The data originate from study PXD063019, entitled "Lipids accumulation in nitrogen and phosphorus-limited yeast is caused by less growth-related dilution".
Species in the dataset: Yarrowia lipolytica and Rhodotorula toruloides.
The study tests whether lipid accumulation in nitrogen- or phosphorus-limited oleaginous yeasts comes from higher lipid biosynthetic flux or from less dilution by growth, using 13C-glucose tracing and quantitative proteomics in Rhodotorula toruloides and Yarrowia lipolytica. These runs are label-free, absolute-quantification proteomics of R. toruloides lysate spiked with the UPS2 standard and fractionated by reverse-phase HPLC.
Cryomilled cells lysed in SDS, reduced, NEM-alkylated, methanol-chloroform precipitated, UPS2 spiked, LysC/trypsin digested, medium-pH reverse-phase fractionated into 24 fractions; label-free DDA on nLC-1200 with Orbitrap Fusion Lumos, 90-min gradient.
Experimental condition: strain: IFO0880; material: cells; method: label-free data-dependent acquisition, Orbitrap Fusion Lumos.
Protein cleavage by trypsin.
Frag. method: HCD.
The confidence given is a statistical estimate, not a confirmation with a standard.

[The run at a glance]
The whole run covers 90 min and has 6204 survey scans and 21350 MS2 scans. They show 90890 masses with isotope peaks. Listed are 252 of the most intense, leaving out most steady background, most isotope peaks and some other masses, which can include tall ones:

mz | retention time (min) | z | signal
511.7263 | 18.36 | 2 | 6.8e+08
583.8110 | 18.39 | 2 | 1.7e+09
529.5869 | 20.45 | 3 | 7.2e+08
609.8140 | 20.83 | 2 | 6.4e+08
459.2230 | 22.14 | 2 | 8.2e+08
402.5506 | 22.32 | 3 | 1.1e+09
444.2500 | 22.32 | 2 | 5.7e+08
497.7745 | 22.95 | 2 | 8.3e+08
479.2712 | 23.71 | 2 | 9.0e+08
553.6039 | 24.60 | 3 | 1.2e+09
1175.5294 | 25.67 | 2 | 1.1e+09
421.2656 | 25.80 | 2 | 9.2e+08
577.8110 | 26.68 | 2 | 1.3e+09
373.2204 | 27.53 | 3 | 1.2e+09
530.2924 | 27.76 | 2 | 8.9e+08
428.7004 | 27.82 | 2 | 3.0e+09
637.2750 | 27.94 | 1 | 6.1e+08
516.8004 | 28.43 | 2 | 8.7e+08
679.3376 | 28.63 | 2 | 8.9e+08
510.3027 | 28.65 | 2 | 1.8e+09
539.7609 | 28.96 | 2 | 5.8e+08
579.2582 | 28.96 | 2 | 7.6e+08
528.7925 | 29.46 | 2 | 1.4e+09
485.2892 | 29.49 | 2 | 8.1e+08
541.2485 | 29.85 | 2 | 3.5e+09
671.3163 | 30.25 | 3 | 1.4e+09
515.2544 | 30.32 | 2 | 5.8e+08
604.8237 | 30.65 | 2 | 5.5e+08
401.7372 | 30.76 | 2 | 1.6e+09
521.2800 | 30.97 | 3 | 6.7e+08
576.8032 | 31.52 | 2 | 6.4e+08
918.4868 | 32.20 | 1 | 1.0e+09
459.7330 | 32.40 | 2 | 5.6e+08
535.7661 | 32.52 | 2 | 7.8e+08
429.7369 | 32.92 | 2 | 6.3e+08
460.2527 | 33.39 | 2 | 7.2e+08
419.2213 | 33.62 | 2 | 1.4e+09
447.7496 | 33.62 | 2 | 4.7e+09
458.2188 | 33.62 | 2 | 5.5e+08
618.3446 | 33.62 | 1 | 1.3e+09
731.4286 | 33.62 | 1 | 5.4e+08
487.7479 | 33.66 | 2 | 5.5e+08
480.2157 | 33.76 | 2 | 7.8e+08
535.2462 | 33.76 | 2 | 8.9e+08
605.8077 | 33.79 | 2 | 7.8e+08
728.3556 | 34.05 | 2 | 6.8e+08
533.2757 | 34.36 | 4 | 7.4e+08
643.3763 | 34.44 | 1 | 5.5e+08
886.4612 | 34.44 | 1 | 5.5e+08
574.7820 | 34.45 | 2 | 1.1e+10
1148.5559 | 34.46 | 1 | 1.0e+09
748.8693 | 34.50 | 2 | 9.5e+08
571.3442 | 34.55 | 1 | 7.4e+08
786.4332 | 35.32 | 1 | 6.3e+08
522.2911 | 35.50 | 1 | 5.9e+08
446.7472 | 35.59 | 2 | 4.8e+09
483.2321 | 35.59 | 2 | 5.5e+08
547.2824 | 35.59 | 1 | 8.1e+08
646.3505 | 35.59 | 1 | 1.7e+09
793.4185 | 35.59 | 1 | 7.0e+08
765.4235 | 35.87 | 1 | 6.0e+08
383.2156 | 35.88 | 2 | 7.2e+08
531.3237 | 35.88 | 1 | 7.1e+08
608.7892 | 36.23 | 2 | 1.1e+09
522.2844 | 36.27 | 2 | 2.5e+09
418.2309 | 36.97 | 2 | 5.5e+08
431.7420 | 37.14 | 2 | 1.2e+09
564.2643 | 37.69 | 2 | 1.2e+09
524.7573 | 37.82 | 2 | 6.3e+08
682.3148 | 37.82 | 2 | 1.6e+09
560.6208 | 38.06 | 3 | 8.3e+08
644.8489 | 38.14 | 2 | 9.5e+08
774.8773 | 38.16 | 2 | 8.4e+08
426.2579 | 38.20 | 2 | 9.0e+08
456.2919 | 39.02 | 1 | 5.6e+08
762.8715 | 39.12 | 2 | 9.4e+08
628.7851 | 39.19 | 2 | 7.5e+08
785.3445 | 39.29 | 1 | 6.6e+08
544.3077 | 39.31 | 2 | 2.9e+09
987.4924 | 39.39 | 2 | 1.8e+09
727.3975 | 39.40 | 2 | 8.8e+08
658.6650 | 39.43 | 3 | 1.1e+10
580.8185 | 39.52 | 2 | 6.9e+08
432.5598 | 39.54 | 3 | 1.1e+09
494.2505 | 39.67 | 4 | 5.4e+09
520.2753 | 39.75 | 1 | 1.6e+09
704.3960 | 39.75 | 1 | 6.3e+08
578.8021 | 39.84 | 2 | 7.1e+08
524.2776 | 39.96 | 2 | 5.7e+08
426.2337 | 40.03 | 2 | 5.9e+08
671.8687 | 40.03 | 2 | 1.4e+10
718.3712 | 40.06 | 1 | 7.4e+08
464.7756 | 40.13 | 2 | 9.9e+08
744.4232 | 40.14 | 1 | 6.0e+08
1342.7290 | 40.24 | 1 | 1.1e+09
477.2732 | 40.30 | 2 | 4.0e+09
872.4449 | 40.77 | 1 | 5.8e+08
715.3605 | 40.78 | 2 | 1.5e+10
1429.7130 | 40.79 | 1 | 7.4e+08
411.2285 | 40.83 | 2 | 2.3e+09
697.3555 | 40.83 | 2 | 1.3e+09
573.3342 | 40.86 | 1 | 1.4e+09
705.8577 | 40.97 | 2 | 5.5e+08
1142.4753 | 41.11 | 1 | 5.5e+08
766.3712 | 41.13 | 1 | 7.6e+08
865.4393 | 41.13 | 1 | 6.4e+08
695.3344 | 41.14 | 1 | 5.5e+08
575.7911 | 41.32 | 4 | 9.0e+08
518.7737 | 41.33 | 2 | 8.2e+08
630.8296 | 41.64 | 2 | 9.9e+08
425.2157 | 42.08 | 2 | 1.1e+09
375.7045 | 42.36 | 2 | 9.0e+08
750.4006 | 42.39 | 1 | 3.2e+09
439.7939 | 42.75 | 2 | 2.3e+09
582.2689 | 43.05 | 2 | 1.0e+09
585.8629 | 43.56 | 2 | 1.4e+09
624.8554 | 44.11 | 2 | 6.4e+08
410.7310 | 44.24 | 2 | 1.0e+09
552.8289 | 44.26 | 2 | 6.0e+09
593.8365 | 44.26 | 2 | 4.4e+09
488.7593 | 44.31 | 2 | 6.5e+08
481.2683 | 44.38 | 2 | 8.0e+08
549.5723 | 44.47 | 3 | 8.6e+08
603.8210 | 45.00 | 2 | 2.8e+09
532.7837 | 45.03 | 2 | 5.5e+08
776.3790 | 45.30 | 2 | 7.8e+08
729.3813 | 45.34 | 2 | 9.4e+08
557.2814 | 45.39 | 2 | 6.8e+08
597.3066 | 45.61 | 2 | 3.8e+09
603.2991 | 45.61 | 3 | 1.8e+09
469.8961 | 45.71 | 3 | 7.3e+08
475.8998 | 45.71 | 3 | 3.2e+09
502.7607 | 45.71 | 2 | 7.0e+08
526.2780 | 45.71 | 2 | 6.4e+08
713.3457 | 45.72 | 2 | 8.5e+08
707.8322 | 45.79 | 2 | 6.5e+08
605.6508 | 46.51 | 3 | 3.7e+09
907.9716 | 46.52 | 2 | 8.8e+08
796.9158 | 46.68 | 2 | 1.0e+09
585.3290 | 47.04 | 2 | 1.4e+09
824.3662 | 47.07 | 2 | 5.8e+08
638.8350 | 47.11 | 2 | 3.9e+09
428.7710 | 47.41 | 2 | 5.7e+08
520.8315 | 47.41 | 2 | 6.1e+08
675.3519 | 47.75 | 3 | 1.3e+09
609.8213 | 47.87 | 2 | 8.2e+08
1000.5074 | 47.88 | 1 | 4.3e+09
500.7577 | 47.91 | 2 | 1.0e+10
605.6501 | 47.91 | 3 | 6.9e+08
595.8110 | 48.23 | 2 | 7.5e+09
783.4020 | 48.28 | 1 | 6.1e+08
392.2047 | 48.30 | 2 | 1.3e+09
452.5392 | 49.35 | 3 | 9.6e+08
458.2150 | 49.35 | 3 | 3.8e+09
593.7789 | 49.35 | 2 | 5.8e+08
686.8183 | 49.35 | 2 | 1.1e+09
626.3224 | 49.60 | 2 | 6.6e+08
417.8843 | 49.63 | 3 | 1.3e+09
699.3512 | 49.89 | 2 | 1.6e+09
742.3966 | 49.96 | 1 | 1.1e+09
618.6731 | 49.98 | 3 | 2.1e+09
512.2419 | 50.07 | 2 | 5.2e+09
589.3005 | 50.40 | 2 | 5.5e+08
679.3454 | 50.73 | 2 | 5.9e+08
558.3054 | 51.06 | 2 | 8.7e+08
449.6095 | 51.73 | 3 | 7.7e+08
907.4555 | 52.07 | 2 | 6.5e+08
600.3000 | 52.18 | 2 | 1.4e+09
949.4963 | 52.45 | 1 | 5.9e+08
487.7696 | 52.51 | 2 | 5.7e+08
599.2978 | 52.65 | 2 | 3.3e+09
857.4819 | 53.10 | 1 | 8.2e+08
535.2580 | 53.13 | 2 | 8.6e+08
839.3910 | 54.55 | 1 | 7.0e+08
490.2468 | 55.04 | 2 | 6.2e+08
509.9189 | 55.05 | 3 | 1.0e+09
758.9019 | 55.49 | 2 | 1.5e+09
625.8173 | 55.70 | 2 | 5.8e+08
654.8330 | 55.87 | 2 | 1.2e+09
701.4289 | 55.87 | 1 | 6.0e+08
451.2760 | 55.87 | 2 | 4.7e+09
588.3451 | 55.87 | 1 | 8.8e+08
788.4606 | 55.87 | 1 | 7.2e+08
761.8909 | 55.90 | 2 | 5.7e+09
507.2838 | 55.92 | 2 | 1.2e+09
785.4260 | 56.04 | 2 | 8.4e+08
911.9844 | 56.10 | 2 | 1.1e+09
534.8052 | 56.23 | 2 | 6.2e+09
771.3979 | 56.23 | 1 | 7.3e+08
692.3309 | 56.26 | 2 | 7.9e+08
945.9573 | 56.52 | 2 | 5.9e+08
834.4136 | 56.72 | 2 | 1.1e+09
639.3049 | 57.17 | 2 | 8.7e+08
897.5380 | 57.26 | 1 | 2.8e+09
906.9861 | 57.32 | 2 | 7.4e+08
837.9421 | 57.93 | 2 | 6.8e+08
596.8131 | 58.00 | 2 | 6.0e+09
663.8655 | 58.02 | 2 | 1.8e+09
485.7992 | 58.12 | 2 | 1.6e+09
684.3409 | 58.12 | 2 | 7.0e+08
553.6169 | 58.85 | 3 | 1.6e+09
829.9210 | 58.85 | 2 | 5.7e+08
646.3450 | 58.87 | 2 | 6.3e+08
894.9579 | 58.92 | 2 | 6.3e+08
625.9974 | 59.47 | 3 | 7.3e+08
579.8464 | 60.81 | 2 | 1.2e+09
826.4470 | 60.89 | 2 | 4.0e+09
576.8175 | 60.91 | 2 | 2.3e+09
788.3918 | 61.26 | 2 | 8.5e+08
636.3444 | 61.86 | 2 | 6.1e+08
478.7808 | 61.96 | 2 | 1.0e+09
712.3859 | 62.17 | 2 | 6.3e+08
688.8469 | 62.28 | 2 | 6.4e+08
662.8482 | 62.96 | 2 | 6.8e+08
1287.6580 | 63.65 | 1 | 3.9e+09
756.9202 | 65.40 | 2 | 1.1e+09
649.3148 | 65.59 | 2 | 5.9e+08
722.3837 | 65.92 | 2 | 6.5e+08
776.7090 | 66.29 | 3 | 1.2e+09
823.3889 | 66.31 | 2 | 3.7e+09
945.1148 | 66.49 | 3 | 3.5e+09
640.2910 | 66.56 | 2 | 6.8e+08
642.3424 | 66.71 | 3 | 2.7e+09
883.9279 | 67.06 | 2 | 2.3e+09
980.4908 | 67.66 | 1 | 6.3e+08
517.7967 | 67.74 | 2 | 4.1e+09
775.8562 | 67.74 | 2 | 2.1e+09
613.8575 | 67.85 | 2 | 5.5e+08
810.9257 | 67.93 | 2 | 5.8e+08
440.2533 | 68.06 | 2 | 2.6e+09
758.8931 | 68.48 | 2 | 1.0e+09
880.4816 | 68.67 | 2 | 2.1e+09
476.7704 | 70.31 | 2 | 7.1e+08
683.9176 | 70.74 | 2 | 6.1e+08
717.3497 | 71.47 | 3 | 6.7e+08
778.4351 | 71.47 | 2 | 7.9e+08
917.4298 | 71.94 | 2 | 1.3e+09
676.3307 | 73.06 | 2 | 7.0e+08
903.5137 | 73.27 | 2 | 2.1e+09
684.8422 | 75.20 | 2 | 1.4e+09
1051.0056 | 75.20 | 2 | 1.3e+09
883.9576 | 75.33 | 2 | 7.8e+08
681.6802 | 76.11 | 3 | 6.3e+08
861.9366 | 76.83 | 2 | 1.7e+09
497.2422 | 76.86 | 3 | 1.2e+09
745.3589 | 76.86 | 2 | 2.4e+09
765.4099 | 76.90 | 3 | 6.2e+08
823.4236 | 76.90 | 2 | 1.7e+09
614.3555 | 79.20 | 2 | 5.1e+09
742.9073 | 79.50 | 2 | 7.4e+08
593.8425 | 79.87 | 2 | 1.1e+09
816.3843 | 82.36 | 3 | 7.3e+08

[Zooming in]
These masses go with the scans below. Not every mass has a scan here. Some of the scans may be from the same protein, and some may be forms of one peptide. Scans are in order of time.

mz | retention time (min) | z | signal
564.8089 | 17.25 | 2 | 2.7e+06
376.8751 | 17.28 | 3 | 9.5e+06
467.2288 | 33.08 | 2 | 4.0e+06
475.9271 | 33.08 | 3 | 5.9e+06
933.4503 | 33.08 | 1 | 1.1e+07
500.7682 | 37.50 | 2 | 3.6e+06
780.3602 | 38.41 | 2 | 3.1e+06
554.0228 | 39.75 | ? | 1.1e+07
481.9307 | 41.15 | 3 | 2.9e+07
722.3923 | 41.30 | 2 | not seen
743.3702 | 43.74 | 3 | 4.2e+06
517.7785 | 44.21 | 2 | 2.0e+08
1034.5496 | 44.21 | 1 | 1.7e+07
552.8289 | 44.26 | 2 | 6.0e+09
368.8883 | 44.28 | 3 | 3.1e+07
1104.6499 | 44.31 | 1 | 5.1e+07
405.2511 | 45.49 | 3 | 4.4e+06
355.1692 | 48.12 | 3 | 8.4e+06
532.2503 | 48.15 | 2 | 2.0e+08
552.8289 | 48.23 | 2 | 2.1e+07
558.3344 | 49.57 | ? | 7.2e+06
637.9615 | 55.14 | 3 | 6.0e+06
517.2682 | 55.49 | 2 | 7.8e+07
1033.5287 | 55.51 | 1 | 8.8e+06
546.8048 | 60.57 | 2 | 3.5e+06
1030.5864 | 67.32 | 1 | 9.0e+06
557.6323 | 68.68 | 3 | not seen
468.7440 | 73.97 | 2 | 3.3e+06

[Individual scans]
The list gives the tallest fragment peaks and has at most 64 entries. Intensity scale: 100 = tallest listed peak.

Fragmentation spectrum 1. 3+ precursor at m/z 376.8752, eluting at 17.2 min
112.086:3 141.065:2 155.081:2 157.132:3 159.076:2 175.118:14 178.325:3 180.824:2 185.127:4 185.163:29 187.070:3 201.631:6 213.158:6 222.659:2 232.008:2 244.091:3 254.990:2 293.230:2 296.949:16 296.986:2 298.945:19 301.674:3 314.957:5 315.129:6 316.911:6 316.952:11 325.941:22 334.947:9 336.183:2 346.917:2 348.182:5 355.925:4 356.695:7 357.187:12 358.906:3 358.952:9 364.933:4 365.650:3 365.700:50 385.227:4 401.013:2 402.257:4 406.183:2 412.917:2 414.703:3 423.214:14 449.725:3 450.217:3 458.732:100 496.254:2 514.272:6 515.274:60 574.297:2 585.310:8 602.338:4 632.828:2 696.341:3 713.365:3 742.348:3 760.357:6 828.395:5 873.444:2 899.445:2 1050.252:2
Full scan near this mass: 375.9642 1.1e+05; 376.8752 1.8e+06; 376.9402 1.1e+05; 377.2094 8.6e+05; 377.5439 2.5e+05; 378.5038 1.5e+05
Possible identities:
  VLADQAEARR | confident, 99%
From: 60S ribosomal protein l19 (Rt10032_c01g0106, A0A511K6X1)
Peak labels: y1 (175.118), y3 (402.257), y3²⁺ (201.631), y5 (602.338), y5²⁺ (301.674), y6²⁺ (365.700), y7²⁺ (423.214), y8²⁺ (458.732), y9²⁺ (515.274), b2 (213.158), y3-NH3 (385.227), y4-NH3 (514.272), y5-NH3 (585.310), y6-NH3 (713.365), y6-H2O²⁺ (356.695), y6-NH3²⁺ (357.187), y7-NH3 (828.395), y7-NH3²⁺ (414.703), y8-NH3 (899.445), y8-H2O²⁺ (449.725), y8-NH3²⁺ (450.217), a2 (185.163), internal LA-CO (157.132), internal AD-CO (159.076), internal LA (185.127), internal AD (187.070), internal DQ (244.091), internal ADQ (315.129), imm(R-NH3) (112.086)

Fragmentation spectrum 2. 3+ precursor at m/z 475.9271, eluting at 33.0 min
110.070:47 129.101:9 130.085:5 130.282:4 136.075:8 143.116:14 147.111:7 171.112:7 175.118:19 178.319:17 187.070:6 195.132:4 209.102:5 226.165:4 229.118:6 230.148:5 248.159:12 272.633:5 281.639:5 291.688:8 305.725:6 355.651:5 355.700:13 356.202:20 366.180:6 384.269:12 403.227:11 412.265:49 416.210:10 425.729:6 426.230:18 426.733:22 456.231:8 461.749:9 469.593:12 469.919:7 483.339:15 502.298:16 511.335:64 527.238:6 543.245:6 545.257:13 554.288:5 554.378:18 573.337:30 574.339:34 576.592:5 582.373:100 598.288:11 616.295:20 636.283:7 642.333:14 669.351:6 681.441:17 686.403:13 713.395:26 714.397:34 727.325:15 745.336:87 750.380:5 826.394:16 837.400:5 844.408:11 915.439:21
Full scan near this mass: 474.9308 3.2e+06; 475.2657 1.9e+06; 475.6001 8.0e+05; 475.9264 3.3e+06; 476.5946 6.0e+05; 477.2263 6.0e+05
Possible identities:
  RAAIVAVEAEGE(-18.01)TK | leaning, 65%
  RAAIVAVEAE(-18.01)GETK | doubtful, 15%
  RAAIVAVEAEGET(-18.01)K | doubtful, 5%
The peaks do not settle the modification site.
From: 60S ribosomal protein l19 (Rt10032_c01g0106, A0A511K6X1)
Peak labels for the leading candidate: y1 (147.111), y2 (248.159), y4 (416.210), y5 (545.257), y6 (616.295), y7 (745.336), y8 (844.408), y9 (915.439), b4 (412.265), b5 (511.335), b6 (582.373), b6²⁺ (291.688), b7 (681.441), y1-H2O (129.101), y1-NH3 (130.085), y2-H2O (230.148), y5-H2O (527.238), y6-H2O (598.288), y7-H2O (727.325), y8-H2O (826.394), a4 (384.269), a5 (483.339), a6 (554.378), prec-H2O³⁺ (469.919), internal VA-CO (143.116), internal VA (171.112), internal EG (187.070), internal VE (229.118)

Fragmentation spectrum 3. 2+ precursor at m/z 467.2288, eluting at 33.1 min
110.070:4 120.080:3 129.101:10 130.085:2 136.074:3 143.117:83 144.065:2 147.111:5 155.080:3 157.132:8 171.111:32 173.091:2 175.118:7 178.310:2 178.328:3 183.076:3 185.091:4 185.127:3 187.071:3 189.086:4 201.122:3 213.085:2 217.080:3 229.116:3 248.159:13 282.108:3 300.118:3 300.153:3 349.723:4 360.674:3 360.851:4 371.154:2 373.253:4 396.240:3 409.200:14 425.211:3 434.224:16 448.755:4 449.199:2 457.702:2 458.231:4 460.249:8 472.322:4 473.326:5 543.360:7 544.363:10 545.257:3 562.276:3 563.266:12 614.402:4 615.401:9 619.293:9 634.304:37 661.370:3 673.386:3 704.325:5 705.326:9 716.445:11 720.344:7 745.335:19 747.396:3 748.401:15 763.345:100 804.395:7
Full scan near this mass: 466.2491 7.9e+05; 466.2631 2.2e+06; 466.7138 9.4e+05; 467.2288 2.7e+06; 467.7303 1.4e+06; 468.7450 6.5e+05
Possible identities:
  AVEAEGETK | confident, 99%
From: 60S ribosomal protein l19 (Rt10032_c01g0106, A0A511K6X1)
Peak labels: y1 (147.111), y2 (248.159), y4 (434.224), y5 (563.266), y6 (634.304), y7 (763.345), b2 (171.111), b3 (300.153), y1-H2O (129.101), y1-NH3 (130.085), y5-H2O (545.257), y7-H2O (745.335), a2 (143.117), prec-H2O²⁺ (458.231), internal EG (187.071), internal VE-CO (201.122), internal VE (229.116)

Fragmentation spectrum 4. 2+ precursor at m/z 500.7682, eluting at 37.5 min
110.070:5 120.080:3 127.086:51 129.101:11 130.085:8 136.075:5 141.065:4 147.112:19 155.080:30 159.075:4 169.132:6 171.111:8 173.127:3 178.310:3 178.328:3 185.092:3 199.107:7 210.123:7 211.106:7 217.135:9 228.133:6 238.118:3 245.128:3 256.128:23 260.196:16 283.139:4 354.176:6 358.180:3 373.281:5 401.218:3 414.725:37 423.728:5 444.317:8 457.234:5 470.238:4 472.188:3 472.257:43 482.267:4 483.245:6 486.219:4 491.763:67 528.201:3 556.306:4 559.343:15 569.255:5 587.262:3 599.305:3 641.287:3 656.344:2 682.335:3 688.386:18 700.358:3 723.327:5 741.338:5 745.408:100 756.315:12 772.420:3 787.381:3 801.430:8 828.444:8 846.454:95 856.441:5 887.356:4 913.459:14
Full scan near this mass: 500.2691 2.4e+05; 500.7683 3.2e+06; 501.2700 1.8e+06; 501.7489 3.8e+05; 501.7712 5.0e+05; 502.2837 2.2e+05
Possible identities:
  GPTGEDALLK | confident, 99%
From: BY PROTMAP: gi|472588666|gb|EMS26138.1| alkaline phosphatase D [Rhodosporidium toruloides NP11] gi|647396455|emb|CDR38676.1| RHTO0S03e12024g1_1 [Rhodosporidium toruloides] (FGENESH: predicted gene_17.48, A0A0K3CNZ7)
Peak labels: y1 (147.112), y2 (260.196), y3 (373.281), y4 (444.317), y5 (559.343), y6 (688.386), y7 (745.408), y8 (846.454), y8²⁺ (423.728), y9²⁺ (472.257), b2 (155.080), b3 (256.128), b8 (741.338), y1-H2O (129.101), y1-NH3 (130.085), y8-H2O (828.444), y8-H2O²⁺ (414.725), b3-H2O (238.118), b8-H2O (723.327), a2 (127.086), a3 (228.133), prec-H2O²⁺ (491.763), internal TG-H2O (141.065), internal TG (159.075), internal PT-CO (171.111), internal PT (199.107)

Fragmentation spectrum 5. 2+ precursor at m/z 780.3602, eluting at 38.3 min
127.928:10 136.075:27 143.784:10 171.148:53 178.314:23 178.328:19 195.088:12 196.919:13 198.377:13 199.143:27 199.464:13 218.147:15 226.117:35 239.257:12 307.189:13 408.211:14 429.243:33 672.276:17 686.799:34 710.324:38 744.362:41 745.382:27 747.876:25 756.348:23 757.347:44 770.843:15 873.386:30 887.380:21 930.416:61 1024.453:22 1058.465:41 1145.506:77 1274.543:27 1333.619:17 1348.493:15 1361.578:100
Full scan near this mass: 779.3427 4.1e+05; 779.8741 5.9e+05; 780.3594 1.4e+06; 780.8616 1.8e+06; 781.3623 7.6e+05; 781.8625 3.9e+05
Possible identities:
  VVSESQGYSYGPMR | confident, 99%
From: Proteophosphoglycan ppg4 (AAT19DRAFT_13073, A0A2T0ADH0)
Peak labels: y6 (710.324), y7 (873.386), y8 (930.416), y9 (1058.465), y10 (1145.506), y11 (1274.543), y12 (1361.578), b2 (199.143), y12-H2O²⁺ (672.276), a2 (171.148), imm(Y) (136.075)

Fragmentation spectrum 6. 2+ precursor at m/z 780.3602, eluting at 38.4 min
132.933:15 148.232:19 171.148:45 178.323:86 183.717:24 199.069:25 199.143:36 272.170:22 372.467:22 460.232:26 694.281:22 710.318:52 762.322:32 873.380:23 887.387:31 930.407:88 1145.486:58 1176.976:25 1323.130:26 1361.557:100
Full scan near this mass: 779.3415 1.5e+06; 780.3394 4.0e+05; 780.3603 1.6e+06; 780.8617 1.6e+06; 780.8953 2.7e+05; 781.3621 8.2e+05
The same precursor as scan 5 and at about the same time. The peaks in common include scan 5's b2, y6, y7, y8, y10 and y12.
Possible identities:
  VVSESQGYSYGPMR | fairly confident, 90%
From: Proteophosphoglycan ppg4 (AAT19DRAFT_13073, A0A2T0ADH0)
Peak labels: y4 (460.232), y6 (710.318), y7 (873.380), y8 (930.407), y10 (1145.486), y12 (1361.557), b2 (199.143), a2 (171.148)

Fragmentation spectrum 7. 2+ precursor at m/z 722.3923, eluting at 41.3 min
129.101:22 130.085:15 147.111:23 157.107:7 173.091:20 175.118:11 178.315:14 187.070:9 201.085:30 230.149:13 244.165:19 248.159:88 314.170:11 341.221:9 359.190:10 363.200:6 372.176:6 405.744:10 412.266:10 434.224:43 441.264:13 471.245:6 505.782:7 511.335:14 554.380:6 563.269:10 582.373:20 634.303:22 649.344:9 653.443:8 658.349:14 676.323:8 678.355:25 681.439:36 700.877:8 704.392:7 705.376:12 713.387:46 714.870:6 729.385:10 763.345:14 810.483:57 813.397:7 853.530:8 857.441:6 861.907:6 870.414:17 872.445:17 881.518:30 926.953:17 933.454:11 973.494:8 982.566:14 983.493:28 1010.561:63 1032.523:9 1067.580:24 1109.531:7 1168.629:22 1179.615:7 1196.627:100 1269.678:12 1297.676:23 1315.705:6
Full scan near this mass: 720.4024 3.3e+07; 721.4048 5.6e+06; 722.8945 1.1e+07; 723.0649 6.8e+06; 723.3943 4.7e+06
Against scan 3, this peptide measures about 510.33 Da heavier. The peaks in common include scan 3's y1, y2, y4, y5, y6 and y7. Moved by the same mass: scan 3's b2 to 681.439 (b7 here), b3 to 810.483 (b8 here).
Possible identities:
  RAAIVAVEAEGETK | confident, 99%
From: 60S ribosomal protein l19 (Rt10032_c01g0106, A0A511K6X1)
Peak labels: y1 (147.111), y2 (248.159), y4 (434.224), y5 (563.269), y6 (634.303), y7 (763.345), y9 (933.454), y10 (1032.523), b4 (412.266), b5 (511.335), b6 (582.373), b7 (681.439), b7²⁺ (341.221), b8 (810.483), b8²⁺ (405.744), b9 (881.518), b9²⁺ (441.264), b10 (1010.561), b10²⁺ (505.782), b11 (1067.580), b12 (1196.627), b13 (1297.676), b13²⁺ (649.344), y1-H2O (129.101), y1-NH3 (130.085), y2-H2O (230.149), y3-H2O (359.190), y13-H2O (1269.678), b12-NH3 (1179.615), a6 (554.380), a7 (653.443), a10 (982.566), a12 (1168.629), prec-H2O²⁺ (713.387), internal EA-CO (173.091), internal EG (187.070), internal EA (201.085)

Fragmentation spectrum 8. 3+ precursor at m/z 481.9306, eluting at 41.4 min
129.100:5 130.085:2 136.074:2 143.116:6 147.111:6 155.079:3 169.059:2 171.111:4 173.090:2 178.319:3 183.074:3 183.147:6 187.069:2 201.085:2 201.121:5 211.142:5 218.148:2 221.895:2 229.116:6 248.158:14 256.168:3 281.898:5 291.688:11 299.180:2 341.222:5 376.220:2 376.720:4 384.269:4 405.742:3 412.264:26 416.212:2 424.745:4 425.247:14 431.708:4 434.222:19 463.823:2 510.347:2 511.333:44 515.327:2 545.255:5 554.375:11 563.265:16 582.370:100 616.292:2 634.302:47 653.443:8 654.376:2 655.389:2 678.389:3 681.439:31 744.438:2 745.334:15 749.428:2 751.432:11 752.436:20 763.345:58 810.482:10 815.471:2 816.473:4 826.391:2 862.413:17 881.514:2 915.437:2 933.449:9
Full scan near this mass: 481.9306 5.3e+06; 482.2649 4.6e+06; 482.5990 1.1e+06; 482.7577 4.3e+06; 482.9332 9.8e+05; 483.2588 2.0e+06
The same neutral mass as scan 7, at another charge and at about the same time. Recurring here: that scan's b9, y1, y2, y4, y5, y6, y7 and y9.
Possible identities:
  RAAIVAVEAEGETK | confident, 99%
From: 60S ribosomal protein l19 (Rt10032_c01g0106, A0A511K6X1)
Peak labels: y1 (147.111), y2 (248.158), y4 (434.222), y5 (563.265), y6 (634.302), y7 (763.345), y8 (862.413), y8²⁺ (431.708), y9 (933.449), b3 (299.180), b4 (412.264), b5 (511.333), b5²⁺ (256.168), b6 (582.370), b6²⁺ (291.688), b7 (681.439), b7²⁺ (341.222), b8 (810.482), b8²⁺ (405.742), b9 (881.514), y1-H2O (129.100), y1-NH3 (130.085), y4-H2O (416.212), y5-H2O (545.255), y6-H2O (616.292), y7-H2O (745.334), y9-H2O (915.437), a4 (384.269), a6 (554.375), a7 (653.443), internal VA-CO (143.116), internal EG-H2O (169.059), internal VA (171.111), internal EA-CO (173.090), internal EA-H2O (183.074), internal EG (187.069), internal EA (201.085), internal VE-CO (201.121), internal VE (229.116)

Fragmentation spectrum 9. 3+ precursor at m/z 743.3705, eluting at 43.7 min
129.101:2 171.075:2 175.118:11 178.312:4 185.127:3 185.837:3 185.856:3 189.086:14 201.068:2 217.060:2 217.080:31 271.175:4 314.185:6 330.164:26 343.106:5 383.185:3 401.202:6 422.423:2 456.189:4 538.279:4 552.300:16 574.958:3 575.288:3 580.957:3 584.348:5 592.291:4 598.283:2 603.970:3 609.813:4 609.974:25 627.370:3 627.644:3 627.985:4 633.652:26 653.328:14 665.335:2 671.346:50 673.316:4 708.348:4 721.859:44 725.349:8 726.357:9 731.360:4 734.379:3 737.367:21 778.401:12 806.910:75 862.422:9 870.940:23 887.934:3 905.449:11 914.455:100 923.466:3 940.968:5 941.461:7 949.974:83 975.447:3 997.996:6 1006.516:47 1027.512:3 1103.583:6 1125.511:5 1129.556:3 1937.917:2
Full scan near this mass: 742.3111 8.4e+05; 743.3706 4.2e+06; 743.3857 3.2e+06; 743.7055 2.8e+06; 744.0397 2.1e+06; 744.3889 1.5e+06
Possible identities:
  SELASQGIHSDISFEQRPAR | confident, 99%
From: Putative TfdA family taurine dioxygenase (FGENESH: predicted gene_16.78, A0A0K3CV70)
Peak labels: y1 (175.118), y5 (627.370), y5²⁺ (314.185), y9 (1103.583), y9²⁺ (552.300), y10²⁺ (609.813), y11²⁺ (653.328), y12²⁺ (721.859), y13²⁺ (778.401), y14²⁺ (806.910), y15²⁺ (870.940), y16²⁺ (914.455), y17²⁺ (949.974), y17³⁺ (633.652), y18²⁺ (1006.516), y18³⁺ (671.346), b2 (217.080), b3 (330.164), b4 (401.202), b7 (673.316), b11 (1125.511), y15-NH3²⁺ (862.422), y17-H2O²⁺ (940.968), y17-NH3²⁺ (941.461), y18-NH3²⁺ (997.996), b6-H2O (598.283), b9-H2O (905.449), a2 (189.086), prec-H2O³⁺ (737.367), internal LA (185.127)

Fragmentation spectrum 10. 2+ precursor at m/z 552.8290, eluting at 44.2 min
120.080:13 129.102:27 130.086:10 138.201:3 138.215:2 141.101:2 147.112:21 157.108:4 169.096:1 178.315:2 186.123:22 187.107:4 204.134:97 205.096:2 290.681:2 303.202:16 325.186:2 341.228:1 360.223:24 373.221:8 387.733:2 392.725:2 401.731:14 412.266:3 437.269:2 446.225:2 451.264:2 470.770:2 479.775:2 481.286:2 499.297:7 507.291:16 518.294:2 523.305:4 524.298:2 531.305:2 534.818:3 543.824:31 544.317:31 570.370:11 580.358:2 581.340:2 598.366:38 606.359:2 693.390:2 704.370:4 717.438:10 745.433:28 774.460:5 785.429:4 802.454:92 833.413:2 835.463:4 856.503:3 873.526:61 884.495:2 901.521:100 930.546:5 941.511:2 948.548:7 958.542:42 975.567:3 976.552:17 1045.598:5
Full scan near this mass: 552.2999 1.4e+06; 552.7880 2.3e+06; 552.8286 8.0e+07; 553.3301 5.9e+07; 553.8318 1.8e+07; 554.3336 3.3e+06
Possible identities:
  RLAASVFGVGK | confident, 99%
From: 60S ribosomal protein l19 (Rt10032_c01g0106, A0A511K6X1)
Peak labels: y1 (147.112), y2 (204.134), y3 (303.202), y4 (360.223), y5 (507.291), y6 (606.359), y7 (693.390), y9 (835.463), y10 (948.548), b3 (341.228), b4 (412.266), b5 (499.297), b6 (598.366), b7 (745.433), b7²⁺ (373.221), b8 (802.454), b8²⁺ (401.731), b9 (901.521), b9²⁺ (451.264), b10 (958.542), b10²⁺ (479.775), y1-H2O (129.102), y1-NH3 (130.086), y2-H2O (186.123), y2-NH3 (187.107), y10-H2O (930.546), b5-H2O (481.286), b6-H2O (580.358), b6-NH3 (581.340), b6-H2O²⁺ (290.681), b8-NH3 (785.429), b8-H2O²⁺ (392.725), b9-NH3 (884.495), b10-NH3 (941.511), b10-H2O²⁺ (470.770), a6 (570.370), a7 (717.438), a8 (774.460), a9 (873.526), prec-H2O²⁺ (543.824), prec-NH3²⁺ (544.317), internal FG (205.096), imm(F) (120.080)

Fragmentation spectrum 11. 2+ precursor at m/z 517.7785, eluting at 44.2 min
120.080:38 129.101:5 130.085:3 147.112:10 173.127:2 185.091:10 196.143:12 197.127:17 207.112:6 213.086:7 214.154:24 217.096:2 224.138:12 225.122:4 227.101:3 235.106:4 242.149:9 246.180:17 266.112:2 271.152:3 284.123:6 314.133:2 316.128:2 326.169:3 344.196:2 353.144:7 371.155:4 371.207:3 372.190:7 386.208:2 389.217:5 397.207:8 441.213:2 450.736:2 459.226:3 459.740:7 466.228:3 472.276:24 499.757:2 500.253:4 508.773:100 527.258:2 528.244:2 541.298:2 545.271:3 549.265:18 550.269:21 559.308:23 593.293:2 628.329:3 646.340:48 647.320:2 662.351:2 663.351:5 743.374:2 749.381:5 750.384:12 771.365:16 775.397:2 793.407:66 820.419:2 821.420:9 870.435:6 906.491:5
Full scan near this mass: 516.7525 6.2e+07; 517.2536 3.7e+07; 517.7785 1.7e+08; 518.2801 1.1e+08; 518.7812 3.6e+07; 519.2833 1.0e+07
Possible identities:
  QLFSSPEVK | confident, 99%
From: BY PROTMAP: gi|472588666|gb|EMS26138.1| alkaline phosphatase D [Rhodosporidium toruloides NP11] gi|647396455|emb|CDR38676.1| RHTO0S03e12024g1_1 [Rhodosporidium toruloides] (FGENESH: predicted gene_17.48, A0A0K3CNZ7)
Peak labels: y1 (147.112), y2 (246.180), y4 (472.276), y5 (559.308), y6 (646.340), y7 (793.407), y7²⁺ (397.207), y8 (906.491), b2 (242.149), b3 (389.217), y1-H2O (129.101), y1-NH3 (130.085), y5-H2O (541.298), y5-H2O²⁺ (271.152), y6-H2O (628.329), y7-H2O (775.397), b2-H2O (224.138), b2-NH3 (225.122), b3-H2O (371.207), b3-NH3 (372.190), b4-NH3 (459.226), b5-H2O (545.271), b7-H2O (771.365), b8-H2O (870.435), a2 (214.154), prec-H2O²⁺ (508.773), internal SP (185.091), internal FS-CO (207.112), internal FS-H2O (217.096), internal PE (227.101), internal FS (235.106), internal SPE (314.133), internal PEV (326.169), imm(F) (120.080)

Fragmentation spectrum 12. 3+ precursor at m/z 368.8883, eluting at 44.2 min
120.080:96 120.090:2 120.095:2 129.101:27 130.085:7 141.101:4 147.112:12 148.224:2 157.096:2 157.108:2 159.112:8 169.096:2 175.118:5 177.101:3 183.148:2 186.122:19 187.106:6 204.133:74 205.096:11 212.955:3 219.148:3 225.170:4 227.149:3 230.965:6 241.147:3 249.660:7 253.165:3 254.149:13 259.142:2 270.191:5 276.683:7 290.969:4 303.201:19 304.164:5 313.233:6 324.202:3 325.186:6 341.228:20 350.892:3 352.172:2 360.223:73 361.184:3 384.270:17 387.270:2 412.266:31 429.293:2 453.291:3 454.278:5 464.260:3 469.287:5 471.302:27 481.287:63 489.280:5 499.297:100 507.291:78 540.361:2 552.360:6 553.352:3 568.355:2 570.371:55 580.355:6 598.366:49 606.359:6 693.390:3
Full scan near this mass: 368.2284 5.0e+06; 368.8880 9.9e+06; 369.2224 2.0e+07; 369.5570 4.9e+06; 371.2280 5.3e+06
Same neutral mass as scan 10, at another charge and at about the same time. The peaks in common include scan 10's b6, y1, y2, y3, y4, y5, y6 and y7.
Possible identities:
  RLAASVFGVGK | confident, 99%
From: 60S ribosomal protein l19 (Rt10032_c01g0106, A0A511K6X1)
Peak labels: y1 (147.112), y2 (204.133), y3 (303.201), y4 (360.223), y5 (507.291), y5²⁺ (254.149), y6 (606.359), y7 (693.390), b2 (270.191), b3 (341.228), b4 (412.266), b5 (499.297), b6 (598.366), y1-H2O (129.101), y1-NH3 (130.085), y2-H2O (186.122), y2-NH3 (187.106), b2-NH3 (253.165), b3-NH3 (324.202), b5-H2O (481.287), b5-H2O²⁺ (241.147), b6-H2O (580.355), a3 (313.233), a4 (384.270), a5 (471.302), a6 (570.371), internal GV (157.096), internal FG-CO (177.101), internal FG (205.096), internal VFG (304.164), internal FGVG (361.184), imm(F) (120.080)

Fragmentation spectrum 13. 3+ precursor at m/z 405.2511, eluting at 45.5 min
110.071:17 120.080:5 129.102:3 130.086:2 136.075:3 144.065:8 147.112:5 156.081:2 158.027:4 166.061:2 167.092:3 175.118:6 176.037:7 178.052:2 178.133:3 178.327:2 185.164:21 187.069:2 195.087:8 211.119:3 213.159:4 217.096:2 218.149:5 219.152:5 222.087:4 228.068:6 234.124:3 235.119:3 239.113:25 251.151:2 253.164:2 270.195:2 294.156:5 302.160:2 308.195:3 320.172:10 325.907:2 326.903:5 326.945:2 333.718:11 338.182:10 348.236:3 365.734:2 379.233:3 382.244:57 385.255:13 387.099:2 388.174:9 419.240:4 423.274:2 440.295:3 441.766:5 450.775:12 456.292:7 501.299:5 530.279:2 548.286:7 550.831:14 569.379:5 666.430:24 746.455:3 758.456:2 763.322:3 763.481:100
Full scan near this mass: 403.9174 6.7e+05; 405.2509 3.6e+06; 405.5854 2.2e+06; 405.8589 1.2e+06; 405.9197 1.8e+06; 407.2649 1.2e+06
Possible identities:
  IVTHPPLAPLR | confident, 99%
From: FGENESH: predicted gene_5.607 protein (FGENESH: predicted gene_5.607, A0A0K3CJ32)
Peak labels: y1 (175.118), y3 (385.255), y4 (456.292), y5 (569.379), y6 (666.430), y6²⁺ (333.718), y7 (763.481), y7²⁺ (382.244), y8²⁺ (450.775), y9²⁺ (501.299), y10²⁺ (550.831), b2 (213.159), b7 (758.456), y7-NH3 (746.455), a2 (185.164), internal TH-CO (211.119), internal HP (235.119), internal TH (239.113), internal PPL (308.195), internal VTH-H2O (320.172), internal VTH (338.182), internal PPLA (379.233), imm(H) (110.071)

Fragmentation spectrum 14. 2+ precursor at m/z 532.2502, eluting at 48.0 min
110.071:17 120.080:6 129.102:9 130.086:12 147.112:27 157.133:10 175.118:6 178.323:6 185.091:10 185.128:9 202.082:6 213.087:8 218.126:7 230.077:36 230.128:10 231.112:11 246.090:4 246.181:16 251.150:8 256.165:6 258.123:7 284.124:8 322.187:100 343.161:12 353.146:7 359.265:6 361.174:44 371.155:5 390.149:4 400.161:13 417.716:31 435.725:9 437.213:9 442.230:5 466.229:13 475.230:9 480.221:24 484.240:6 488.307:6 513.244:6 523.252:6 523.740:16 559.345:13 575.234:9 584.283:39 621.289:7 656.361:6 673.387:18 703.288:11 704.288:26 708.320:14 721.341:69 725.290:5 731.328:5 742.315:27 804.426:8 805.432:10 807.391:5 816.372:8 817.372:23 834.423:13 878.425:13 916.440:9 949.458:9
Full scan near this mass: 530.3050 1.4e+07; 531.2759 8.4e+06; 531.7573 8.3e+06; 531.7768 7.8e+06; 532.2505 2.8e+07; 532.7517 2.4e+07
Possible identities:
  NDIHFDFR | confident, 99%
From: BY PROTMAP: gi|472588666|gb|EMS26138.1| alkaline phosphatase D [Rhodosporidium toruloides NP11] gi|647396455|emb|CDR38676.1| RHTO0S03e12024g1_1 [Rhodosporidium toruloides] (FGENESH: predicted gene_17.48, A0A0K3CNZ7)
Peak labels: y1 (175.118), y2 (322.187), y3 (437.213), y4 (584.283), y5 (721.341), y5²⁺ (361.174), y6 (834.423), y6²⁺ (417.716), y7 (949.458), y7²⁺ (475.230), b2 (230.077), b3 (343.161), b4 (480.221), b6 (742.315), y7-H2O²⁺ (466.229), b6-NH3 (725.290), a2 (202.082), prec-NH3²⁺ (523.740), internal IH (251.150), internal HFD (400.161), internal DIHF (513.244), imm(H) (110.071), imm(F) (120.080)

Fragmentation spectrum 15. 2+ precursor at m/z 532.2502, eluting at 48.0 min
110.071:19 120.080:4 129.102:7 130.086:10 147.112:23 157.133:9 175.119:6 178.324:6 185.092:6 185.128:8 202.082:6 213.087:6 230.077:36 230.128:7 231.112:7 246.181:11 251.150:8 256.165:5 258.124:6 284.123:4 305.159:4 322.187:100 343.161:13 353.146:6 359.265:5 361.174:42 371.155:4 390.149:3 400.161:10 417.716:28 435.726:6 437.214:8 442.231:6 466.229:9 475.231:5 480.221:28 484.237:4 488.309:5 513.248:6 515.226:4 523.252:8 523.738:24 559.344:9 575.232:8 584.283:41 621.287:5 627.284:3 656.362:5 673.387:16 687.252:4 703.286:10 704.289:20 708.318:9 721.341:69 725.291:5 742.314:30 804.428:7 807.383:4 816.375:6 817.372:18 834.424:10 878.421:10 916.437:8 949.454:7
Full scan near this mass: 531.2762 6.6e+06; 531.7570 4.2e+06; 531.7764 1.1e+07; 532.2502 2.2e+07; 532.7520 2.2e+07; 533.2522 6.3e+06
The same precursor as scan 14 and at about the same time. Recurring here: that scan's y3, y4, y5, y5²⁺, y6, y6²⁺, y7 and y7²⁺.
Possible identities:
  NDIHFDFR | confident, 99%
From: BY PROTMAP: gi|472588666|gb|EMS26138.1| alkaline phosphatase D [Rhodosporidium toruloides NP11] gi|647396455|emb|CDR38676.1| RHTO0S03e12024g1_1 [Rhodosporidium toruloides] (FGENESH: predicted gene_17.48, A0A0K3CNZ7)
Peak labels: y1 (175.119), y2 (322.187), y3 (437.214), y4 (584.283), y5 (721.341), y5²⁺ (361.174), y6 (834.424), y6²⁺ (417.716), y7 (949.454), y7²⁺ (475.231), b2 (230.077), b3 (343.161), b4 (480.221), b5 (627.284), b6 (742.314), y2-NH3 (305.159), y7-H2O²⁺ (466.229), b6-NH3 (725.291), a2 (202.082), prec-NH3²⁺ (523.738), internal IH (251.150), internal HFD (400.161), internal DIHF (513.248), imm(H) (110.071), imm(F) (120.080)

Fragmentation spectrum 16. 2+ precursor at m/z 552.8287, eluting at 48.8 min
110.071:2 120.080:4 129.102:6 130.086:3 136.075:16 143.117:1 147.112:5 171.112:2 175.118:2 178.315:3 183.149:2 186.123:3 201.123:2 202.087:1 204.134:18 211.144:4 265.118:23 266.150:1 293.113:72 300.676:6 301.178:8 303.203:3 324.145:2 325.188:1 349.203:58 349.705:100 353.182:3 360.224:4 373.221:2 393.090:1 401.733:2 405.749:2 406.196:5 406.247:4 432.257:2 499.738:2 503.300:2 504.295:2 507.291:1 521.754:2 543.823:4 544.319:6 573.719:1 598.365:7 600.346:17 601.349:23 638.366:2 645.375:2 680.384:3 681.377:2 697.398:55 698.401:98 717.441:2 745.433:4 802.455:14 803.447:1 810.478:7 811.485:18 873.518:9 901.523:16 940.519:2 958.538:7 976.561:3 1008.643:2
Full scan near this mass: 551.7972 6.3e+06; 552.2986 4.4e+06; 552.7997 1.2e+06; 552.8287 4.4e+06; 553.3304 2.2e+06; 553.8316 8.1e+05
The same neutral mass as scan 12, in a different charge state, but 5 min later. The peaks in common include scan 12's b6, y1, y2, y3, y4 and y5.
Possible identities:
  RLAASVFGVGK | fairly confident, 90%
From: 60S ribosomal protein l19 (Rt10032_c01g0106, A0A511K6X1)
Peak labels: y1 (147.112), y2 (204.134), y3 (303.203), y4 (360.224), y5 (507.291), b6 (598.365), b7 (745.433), b7²⁺ (373.221), b8 (802.455), b8²⁺ (401.733), b9 (901.523), b10 (958.538), y1-H2O (129.102), y1-NH3 (130.086), y2-H2O (186.123), a7 (717.441), prec-H2O²⁺ (543.823), prec-NH3²⁺ (544.319), imm(F) (120.080)
Further peaks fit a co-eluting peptide: YEIPPASIGR/2 at m/z 551.80, with y1 (175.118), b2 (293.113), b3 (406.196), y4 (432.257), y6 (600.346), y7 (697.398), y8 (810.478)

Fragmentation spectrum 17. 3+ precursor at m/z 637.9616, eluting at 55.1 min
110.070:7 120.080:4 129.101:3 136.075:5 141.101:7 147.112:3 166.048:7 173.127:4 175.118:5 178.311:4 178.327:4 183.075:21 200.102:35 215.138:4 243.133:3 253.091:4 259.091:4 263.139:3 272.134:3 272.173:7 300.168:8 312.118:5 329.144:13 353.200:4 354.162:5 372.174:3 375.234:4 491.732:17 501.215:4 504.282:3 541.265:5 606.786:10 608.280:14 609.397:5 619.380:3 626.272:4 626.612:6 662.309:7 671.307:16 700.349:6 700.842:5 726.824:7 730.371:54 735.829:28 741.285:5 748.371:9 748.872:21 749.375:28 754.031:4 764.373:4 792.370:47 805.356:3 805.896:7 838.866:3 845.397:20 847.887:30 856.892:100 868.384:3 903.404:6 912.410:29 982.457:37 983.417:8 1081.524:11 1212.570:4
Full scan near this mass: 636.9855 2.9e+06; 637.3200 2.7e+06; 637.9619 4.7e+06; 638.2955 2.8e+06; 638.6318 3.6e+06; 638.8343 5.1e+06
Possible identities:
  AQELEEMVHDPEELSR | confident, 99%
From: RING-type E3 ubiquitin transferase (FGENESH: predicted gene_1.545, A0A0K3C4V6)
Peak labels: y1 (175.118), y3 (375.234), y4 (504.282), y6 (730.371), y7 (845.397), y8 (982.457), y8²⁺ (491.732), y9 (1081.524), y9²⁺ (541.265), y10 (1212.570), y10²⁺ (606.786), y11²⁺ (671.307), y12²⁺ (735.829), y13²⁺ (792.370), y14²⁺ (856.892), b2 (200.102), b3 (329.144), y12-H2O²⁺ (726.824), y14-H2O²⁺ (847.887), b2-NH3 (183.075), b3-NH3 (312.118), b8-H2O (912.410), internal EL-CO (215.138), internal EL (243.133), internal HD (253.091), internal EE (259.091), internal ELE (372.174), internal ELEE (501.215), imm(H) (110.070)

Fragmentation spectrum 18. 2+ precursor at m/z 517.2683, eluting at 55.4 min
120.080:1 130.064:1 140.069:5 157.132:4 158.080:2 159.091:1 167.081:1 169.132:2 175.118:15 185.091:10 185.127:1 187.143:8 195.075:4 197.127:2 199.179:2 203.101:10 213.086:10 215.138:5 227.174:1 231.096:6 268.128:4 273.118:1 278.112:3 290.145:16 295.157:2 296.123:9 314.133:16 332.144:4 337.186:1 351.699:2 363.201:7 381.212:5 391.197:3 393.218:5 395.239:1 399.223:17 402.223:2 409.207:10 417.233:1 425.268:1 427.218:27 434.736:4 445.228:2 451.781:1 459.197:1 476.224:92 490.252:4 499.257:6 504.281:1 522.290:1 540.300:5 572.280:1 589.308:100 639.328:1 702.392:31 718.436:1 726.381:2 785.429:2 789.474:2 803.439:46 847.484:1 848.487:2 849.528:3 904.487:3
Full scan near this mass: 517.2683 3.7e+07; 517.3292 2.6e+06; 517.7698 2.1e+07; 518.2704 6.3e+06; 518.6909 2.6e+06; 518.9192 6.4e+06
Possible identities:
  ETTLLWDR | confident, 99%
From: glycerol kinase (Rt10032_c13g4989, A0A511KKR1)
Peak labels: y1 (175.118), y2 (290.145), y3 (476.224), y4 (589.308), y4²⁺ (295.157), y5 (702.392), y5²⁺ (351.699), y6 (803.439), y6²⁺ (402.223), y7 (904.487), b2 (231.096), b3 (332.144), b4 (445.228), y2-NH3 (273.118), y3-NH3 (459.197), y4-NH3 (572.280), y6-H2O (785.429), y6-H2O²⁺ (393.218), b2-H2O (213.086), b3-H2O (314.133), b4-H2O (427.218), b5-H2O (540.300), b6-H2O (726.381), a2 (203.101), a4 (417.233), internal TL-CO (187.143), internal TL-H2O (197.127), internal LL-CO (199.179), internal TL (215.138), internal LL (227.174), imm(W) (159.091)

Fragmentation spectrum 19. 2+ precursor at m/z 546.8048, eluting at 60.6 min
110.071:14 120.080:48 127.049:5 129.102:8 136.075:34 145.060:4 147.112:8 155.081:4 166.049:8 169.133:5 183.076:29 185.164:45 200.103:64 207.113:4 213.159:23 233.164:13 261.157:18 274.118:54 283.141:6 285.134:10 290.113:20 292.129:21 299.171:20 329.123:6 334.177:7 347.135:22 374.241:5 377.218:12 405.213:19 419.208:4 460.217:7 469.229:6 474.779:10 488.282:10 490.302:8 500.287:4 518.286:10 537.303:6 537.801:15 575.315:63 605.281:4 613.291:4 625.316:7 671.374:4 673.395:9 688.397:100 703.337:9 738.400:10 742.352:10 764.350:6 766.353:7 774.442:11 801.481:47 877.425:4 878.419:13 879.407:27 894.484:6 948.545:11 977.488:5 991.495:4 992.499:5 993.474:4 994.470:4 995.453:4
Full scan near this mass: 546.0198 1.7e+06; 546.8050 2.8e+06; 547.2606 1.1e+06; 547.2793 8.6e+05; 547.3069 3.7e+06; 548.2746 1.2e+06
Possible identities:
  GSFLLSNLNK | confident, 99%
From: Proteophosphoglycan ppg4 (AAT19DRAFT_13073, A0A2T0ADH0)
Peak labels: y1 (147.112), y2 (261.157), y3 (374.241), y4 (488.282), y5 (575.315), y6 (688.397), y7 (801.481), y8 (948.545), y8²⁺ (474.779), b2 (145.060), b3 (292.129), b4 (405.213), y1-H2O (129.102), y6-NH3 (671.374), b2-H2O (127.049), b3-H2O (274.118), b5-H2O (500.287), a4 (377.218), prec-H2O²⁺ (537.801), imm(F) (120.080)

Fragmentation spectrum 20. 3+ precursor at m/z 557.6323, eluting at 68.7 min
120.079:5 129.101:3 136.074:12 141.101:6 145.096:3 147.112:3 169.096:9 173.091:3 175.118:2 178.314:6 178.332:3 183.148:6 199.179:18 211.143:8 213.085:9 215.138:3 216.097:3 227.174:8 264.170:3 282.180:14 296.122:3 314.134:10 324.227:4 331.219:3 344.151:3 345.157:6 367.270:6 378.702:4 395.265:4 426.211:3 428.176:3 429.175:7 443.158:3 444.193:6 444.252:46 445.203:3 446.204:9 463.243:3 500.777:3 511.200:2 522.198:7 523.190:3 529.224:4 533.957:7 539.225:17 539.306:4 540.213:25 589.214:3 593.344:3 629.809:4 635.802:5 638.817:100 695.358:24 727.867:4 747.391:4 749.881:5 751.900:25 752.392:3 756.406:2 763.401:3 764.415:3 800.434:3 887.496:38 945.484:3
Possible identities:
  APLLPSFPSSLDDRR | confident, 99%
From: Proteophosphoglycan ppg4 (AAT19DRAFT_13073, A0A2T0ADH0)
Peak labels: y1 (175.118), y2 (331.219), y11²⁺ (638.817), y12²⁺ (695.358), y13²⁺ (751.900), y14³⁺ (533.957), b2 (169.096), b3 (282.180), b4 (395.265), y11-H2O²⁺ (629.809), b3-H2O (264.170), a2 (141.101), a4 (367.270), internal PLL (324.227), imm(F) (120.079)

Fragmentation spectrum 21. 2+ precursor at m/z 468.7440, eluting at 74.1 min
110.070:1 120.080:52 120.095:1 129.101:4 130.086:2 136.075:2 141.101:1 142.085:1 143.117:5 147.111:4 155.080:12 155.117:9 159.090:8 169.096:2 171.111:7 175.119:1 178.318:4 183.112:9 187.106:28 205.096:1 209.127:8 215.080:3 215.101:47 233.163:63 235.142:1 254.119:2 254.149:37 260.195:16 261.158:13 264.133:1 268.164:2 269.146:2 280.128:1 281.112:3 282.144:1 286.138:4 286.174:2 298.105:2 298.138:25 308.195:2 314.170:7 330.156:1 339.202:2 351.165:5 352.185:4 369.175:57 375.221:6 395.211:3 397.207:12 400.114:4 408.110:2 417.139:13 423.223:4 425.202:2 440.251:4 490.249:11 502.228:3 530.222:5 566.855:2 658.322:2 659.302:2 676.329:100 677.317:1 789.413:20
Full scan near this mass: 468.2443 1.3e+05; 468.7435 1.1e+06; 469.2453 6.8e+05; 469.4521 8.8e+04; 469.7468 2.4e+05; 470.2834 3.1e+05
Possible identities:
  FLWDDLK | confident, 99%
From: chitin synthase (AAT19DRAFT_15828, A0A2T0A4Z1)
Peak labels: y1 (147.111), y2 (260.195), y3 (375.221), y4 (490.249), y5 (676.329), y6 (789.413), y6²⁺ (395.211), b2 (261.158), y1-H2O (129.101), y1-NH3 (130.086), y5-H2O (658.322), y5-NH3 (659.302), y5-NH3²⁺ (330.156), a2 (233.163), internal WDD (417.139), internal LWDD (530.222), imm(F) (120.080), imm(W) (159.090)

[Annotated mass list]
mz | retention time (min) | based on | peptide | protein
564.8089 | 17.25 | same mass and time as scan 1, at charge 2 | VLADQAEARR | 60S ribosomal protein l19 (A0A511K6X1)
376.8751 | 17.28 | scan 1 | VLADQAEARR | 60S ribosomal protein l19 (A0A511K6X1)
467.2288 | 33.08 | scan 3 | AVEAEGETK | 60S ribosomal protein l19 (A0A511K6X1)
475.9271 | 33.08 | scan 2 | RAAIVAVEAEGE(-18.01)TK (site uncertain) | 60S ribosomal protein l19 (A0A511K6X1)
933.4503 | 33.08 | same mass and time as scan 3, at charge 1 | AVEAEGETK | 60S ribosomal protein l19 (A0A511K6X1)
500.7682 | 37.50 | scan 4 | GPTGEDALLK | BY PROTMAP: gi|472588666|gb|EMS26138.1| alkaline phosphatase D [Rhodosporidium toruloides NP11] gi|647396455|emb|CDR38676.1| RHTO0S03e12024g1_1 [Rhodosporidium toruloides] (A0A0K3CNZ7)
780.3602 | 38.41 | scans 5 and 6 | VVSESQGYSYGPMR | Proteophosphoglycan ppg4 (A0A2T0ADH0)
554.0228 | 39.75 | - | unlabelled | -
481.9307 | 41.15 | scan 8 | RAAIVAVEAEGETK | 60S ribosomal protein l19 (A0A511K6X1)
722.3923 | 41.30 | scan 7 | RAAIVAVEAEGETK | 60S ribosomal protein l19 (A0A511K6X1)
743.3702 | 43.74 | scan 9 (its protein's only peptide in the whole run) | SELASQGIHSDISFEQRPAR | Putative TfdA family taurine dioxygenase (A0A0K3CV70) (rests on one peptide)
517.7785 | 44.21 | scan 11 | QLFSSPEVK | BY PROTMAP: gi|472588666|gb|EMS26138.1| alkaline phosphatase D [Rhodosporidium toruloides NP11] gi|647396455|emb|CDR38676.1| RHTO0S03e12024g1_1 [Rhodosporidium toruloides] (A0A0K3CNZ7)
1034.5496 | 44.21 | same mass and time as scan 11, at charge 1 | QLFSSPEVK | BY PROTMAP: gi|472588666|gb|EMS26138.1| alkaline phosphatase D [Rhodosporidium toruloides NP11] gi|647396455|emb|CDR38676.1| RHTO0S03e12024g1_1 [Rhodosporidium toruloides] (A0A0K3CNZ7)
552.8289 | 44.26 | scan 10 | RLAASVFGVGK | 60S ribosomal protein l19 (A0A511K6X1)
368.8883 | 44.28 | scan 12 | RLAASVFGVGK | 60S ribosomal protein l19 (A0A511K6X1)
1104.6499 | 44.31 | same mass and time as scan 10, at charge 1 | RLAASVFGVGK | 60S ribosomal protein l19 (A0A511K6X1)
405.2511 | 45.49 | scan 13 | IVTHPPLAPLR | FGENESH: predicted gene_5.607 protein (A0A0K3CJ32)
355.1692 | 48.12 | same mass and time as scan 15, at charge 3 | NDIHFDFR | BY PROTMAP: gi|472588666|gb|EMS26138.1| alkaline phosphatase D [Rhodosporidium toruloides NP11] gi|647396455|emb|CDR38676.1| RHTO0S03e12024g1_1 [Rhodosporidium toruloides] (A0A0K3CNZ7)
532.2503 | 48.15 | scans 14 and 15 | NDIHFDFR | BY PROTMAP: gi|472588666|gb|EMS26138.1| alkaline phosphatase D [Rhodosporidium toruloides NP11] gi|647396455|emb|CDR38676.1| RHTO0S03e12024g1_1 [Rhodosporidium toruloides] (A0A0K3CNZ7)
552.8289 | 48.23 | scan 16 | RLAASVFGVGK | 60S ribosomal protein l19 (A0A511K6X1)
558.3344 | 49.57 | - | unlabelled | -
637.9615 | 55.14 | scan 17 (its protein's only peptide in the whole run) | AQELEEMVHDPEELSR | RING-type E3 ubiquitin transferase (A0A0K3C4V6) (rests on one peptide)
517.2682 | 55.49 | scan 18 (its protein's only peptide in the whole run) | ETTLLWDR | glycerol kinase (A0A511KKR1) (rests on one peptide)
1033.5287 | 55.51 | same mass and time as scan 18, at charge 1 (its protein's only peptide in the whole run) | ETTLLWDR | glycerol kinase (A0A511KKR1) (rests on one peptide)
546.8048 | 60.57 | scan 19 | GSFLLSNLNK | Proteophosphoglycan ppg4 (A0A2T0ADH0)
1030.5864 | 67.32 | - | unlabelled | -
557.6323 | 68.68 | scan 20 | APLLPSFPSSLDDRR | Proteophosphoglycan ppg4 (A0A2T0ADH0)
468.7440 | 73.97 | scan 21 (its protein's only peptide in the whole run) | FLWDDLK | chitin synthase (A0A2T0A4Z1) (rests on one peptide)

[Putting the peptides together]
- Scans 1, 2, 3, 7, 8, 10, 12 and 16: 4 peptides of 60S ribosomal protein l19 (Rt10032_c01g0106, A0A511K6X1). These scans cover residues 9-19, 161-170 and 188-201 of its 202 residues.
- Scans 4, 11, 14 and 15: 3 peptides of BY PROTMAP: gi|472588666|gb|EMS26138.1| alkaline phosphatase D [Rhodosporidium toruloides NP11] gi|647396455|emb|CDR38676.1| RHTO0S03e12024g1_1 [Rhodosporidium toruloides] (FGENESH: predicted gene_17.48, A0A0K3CNZ7). These scans cover residues 431-439, 491-498 and 632-641 of its 726 residues.
- Scans 5, 6, 19 and 20: 3 peptides of Proteophosphoglycan ppg4 (AAT19DRAFT_13073, A0A2T0ADH0). These scans cover residues 314-327, 1208-1217 and 1598-1612 of its 1730 residues.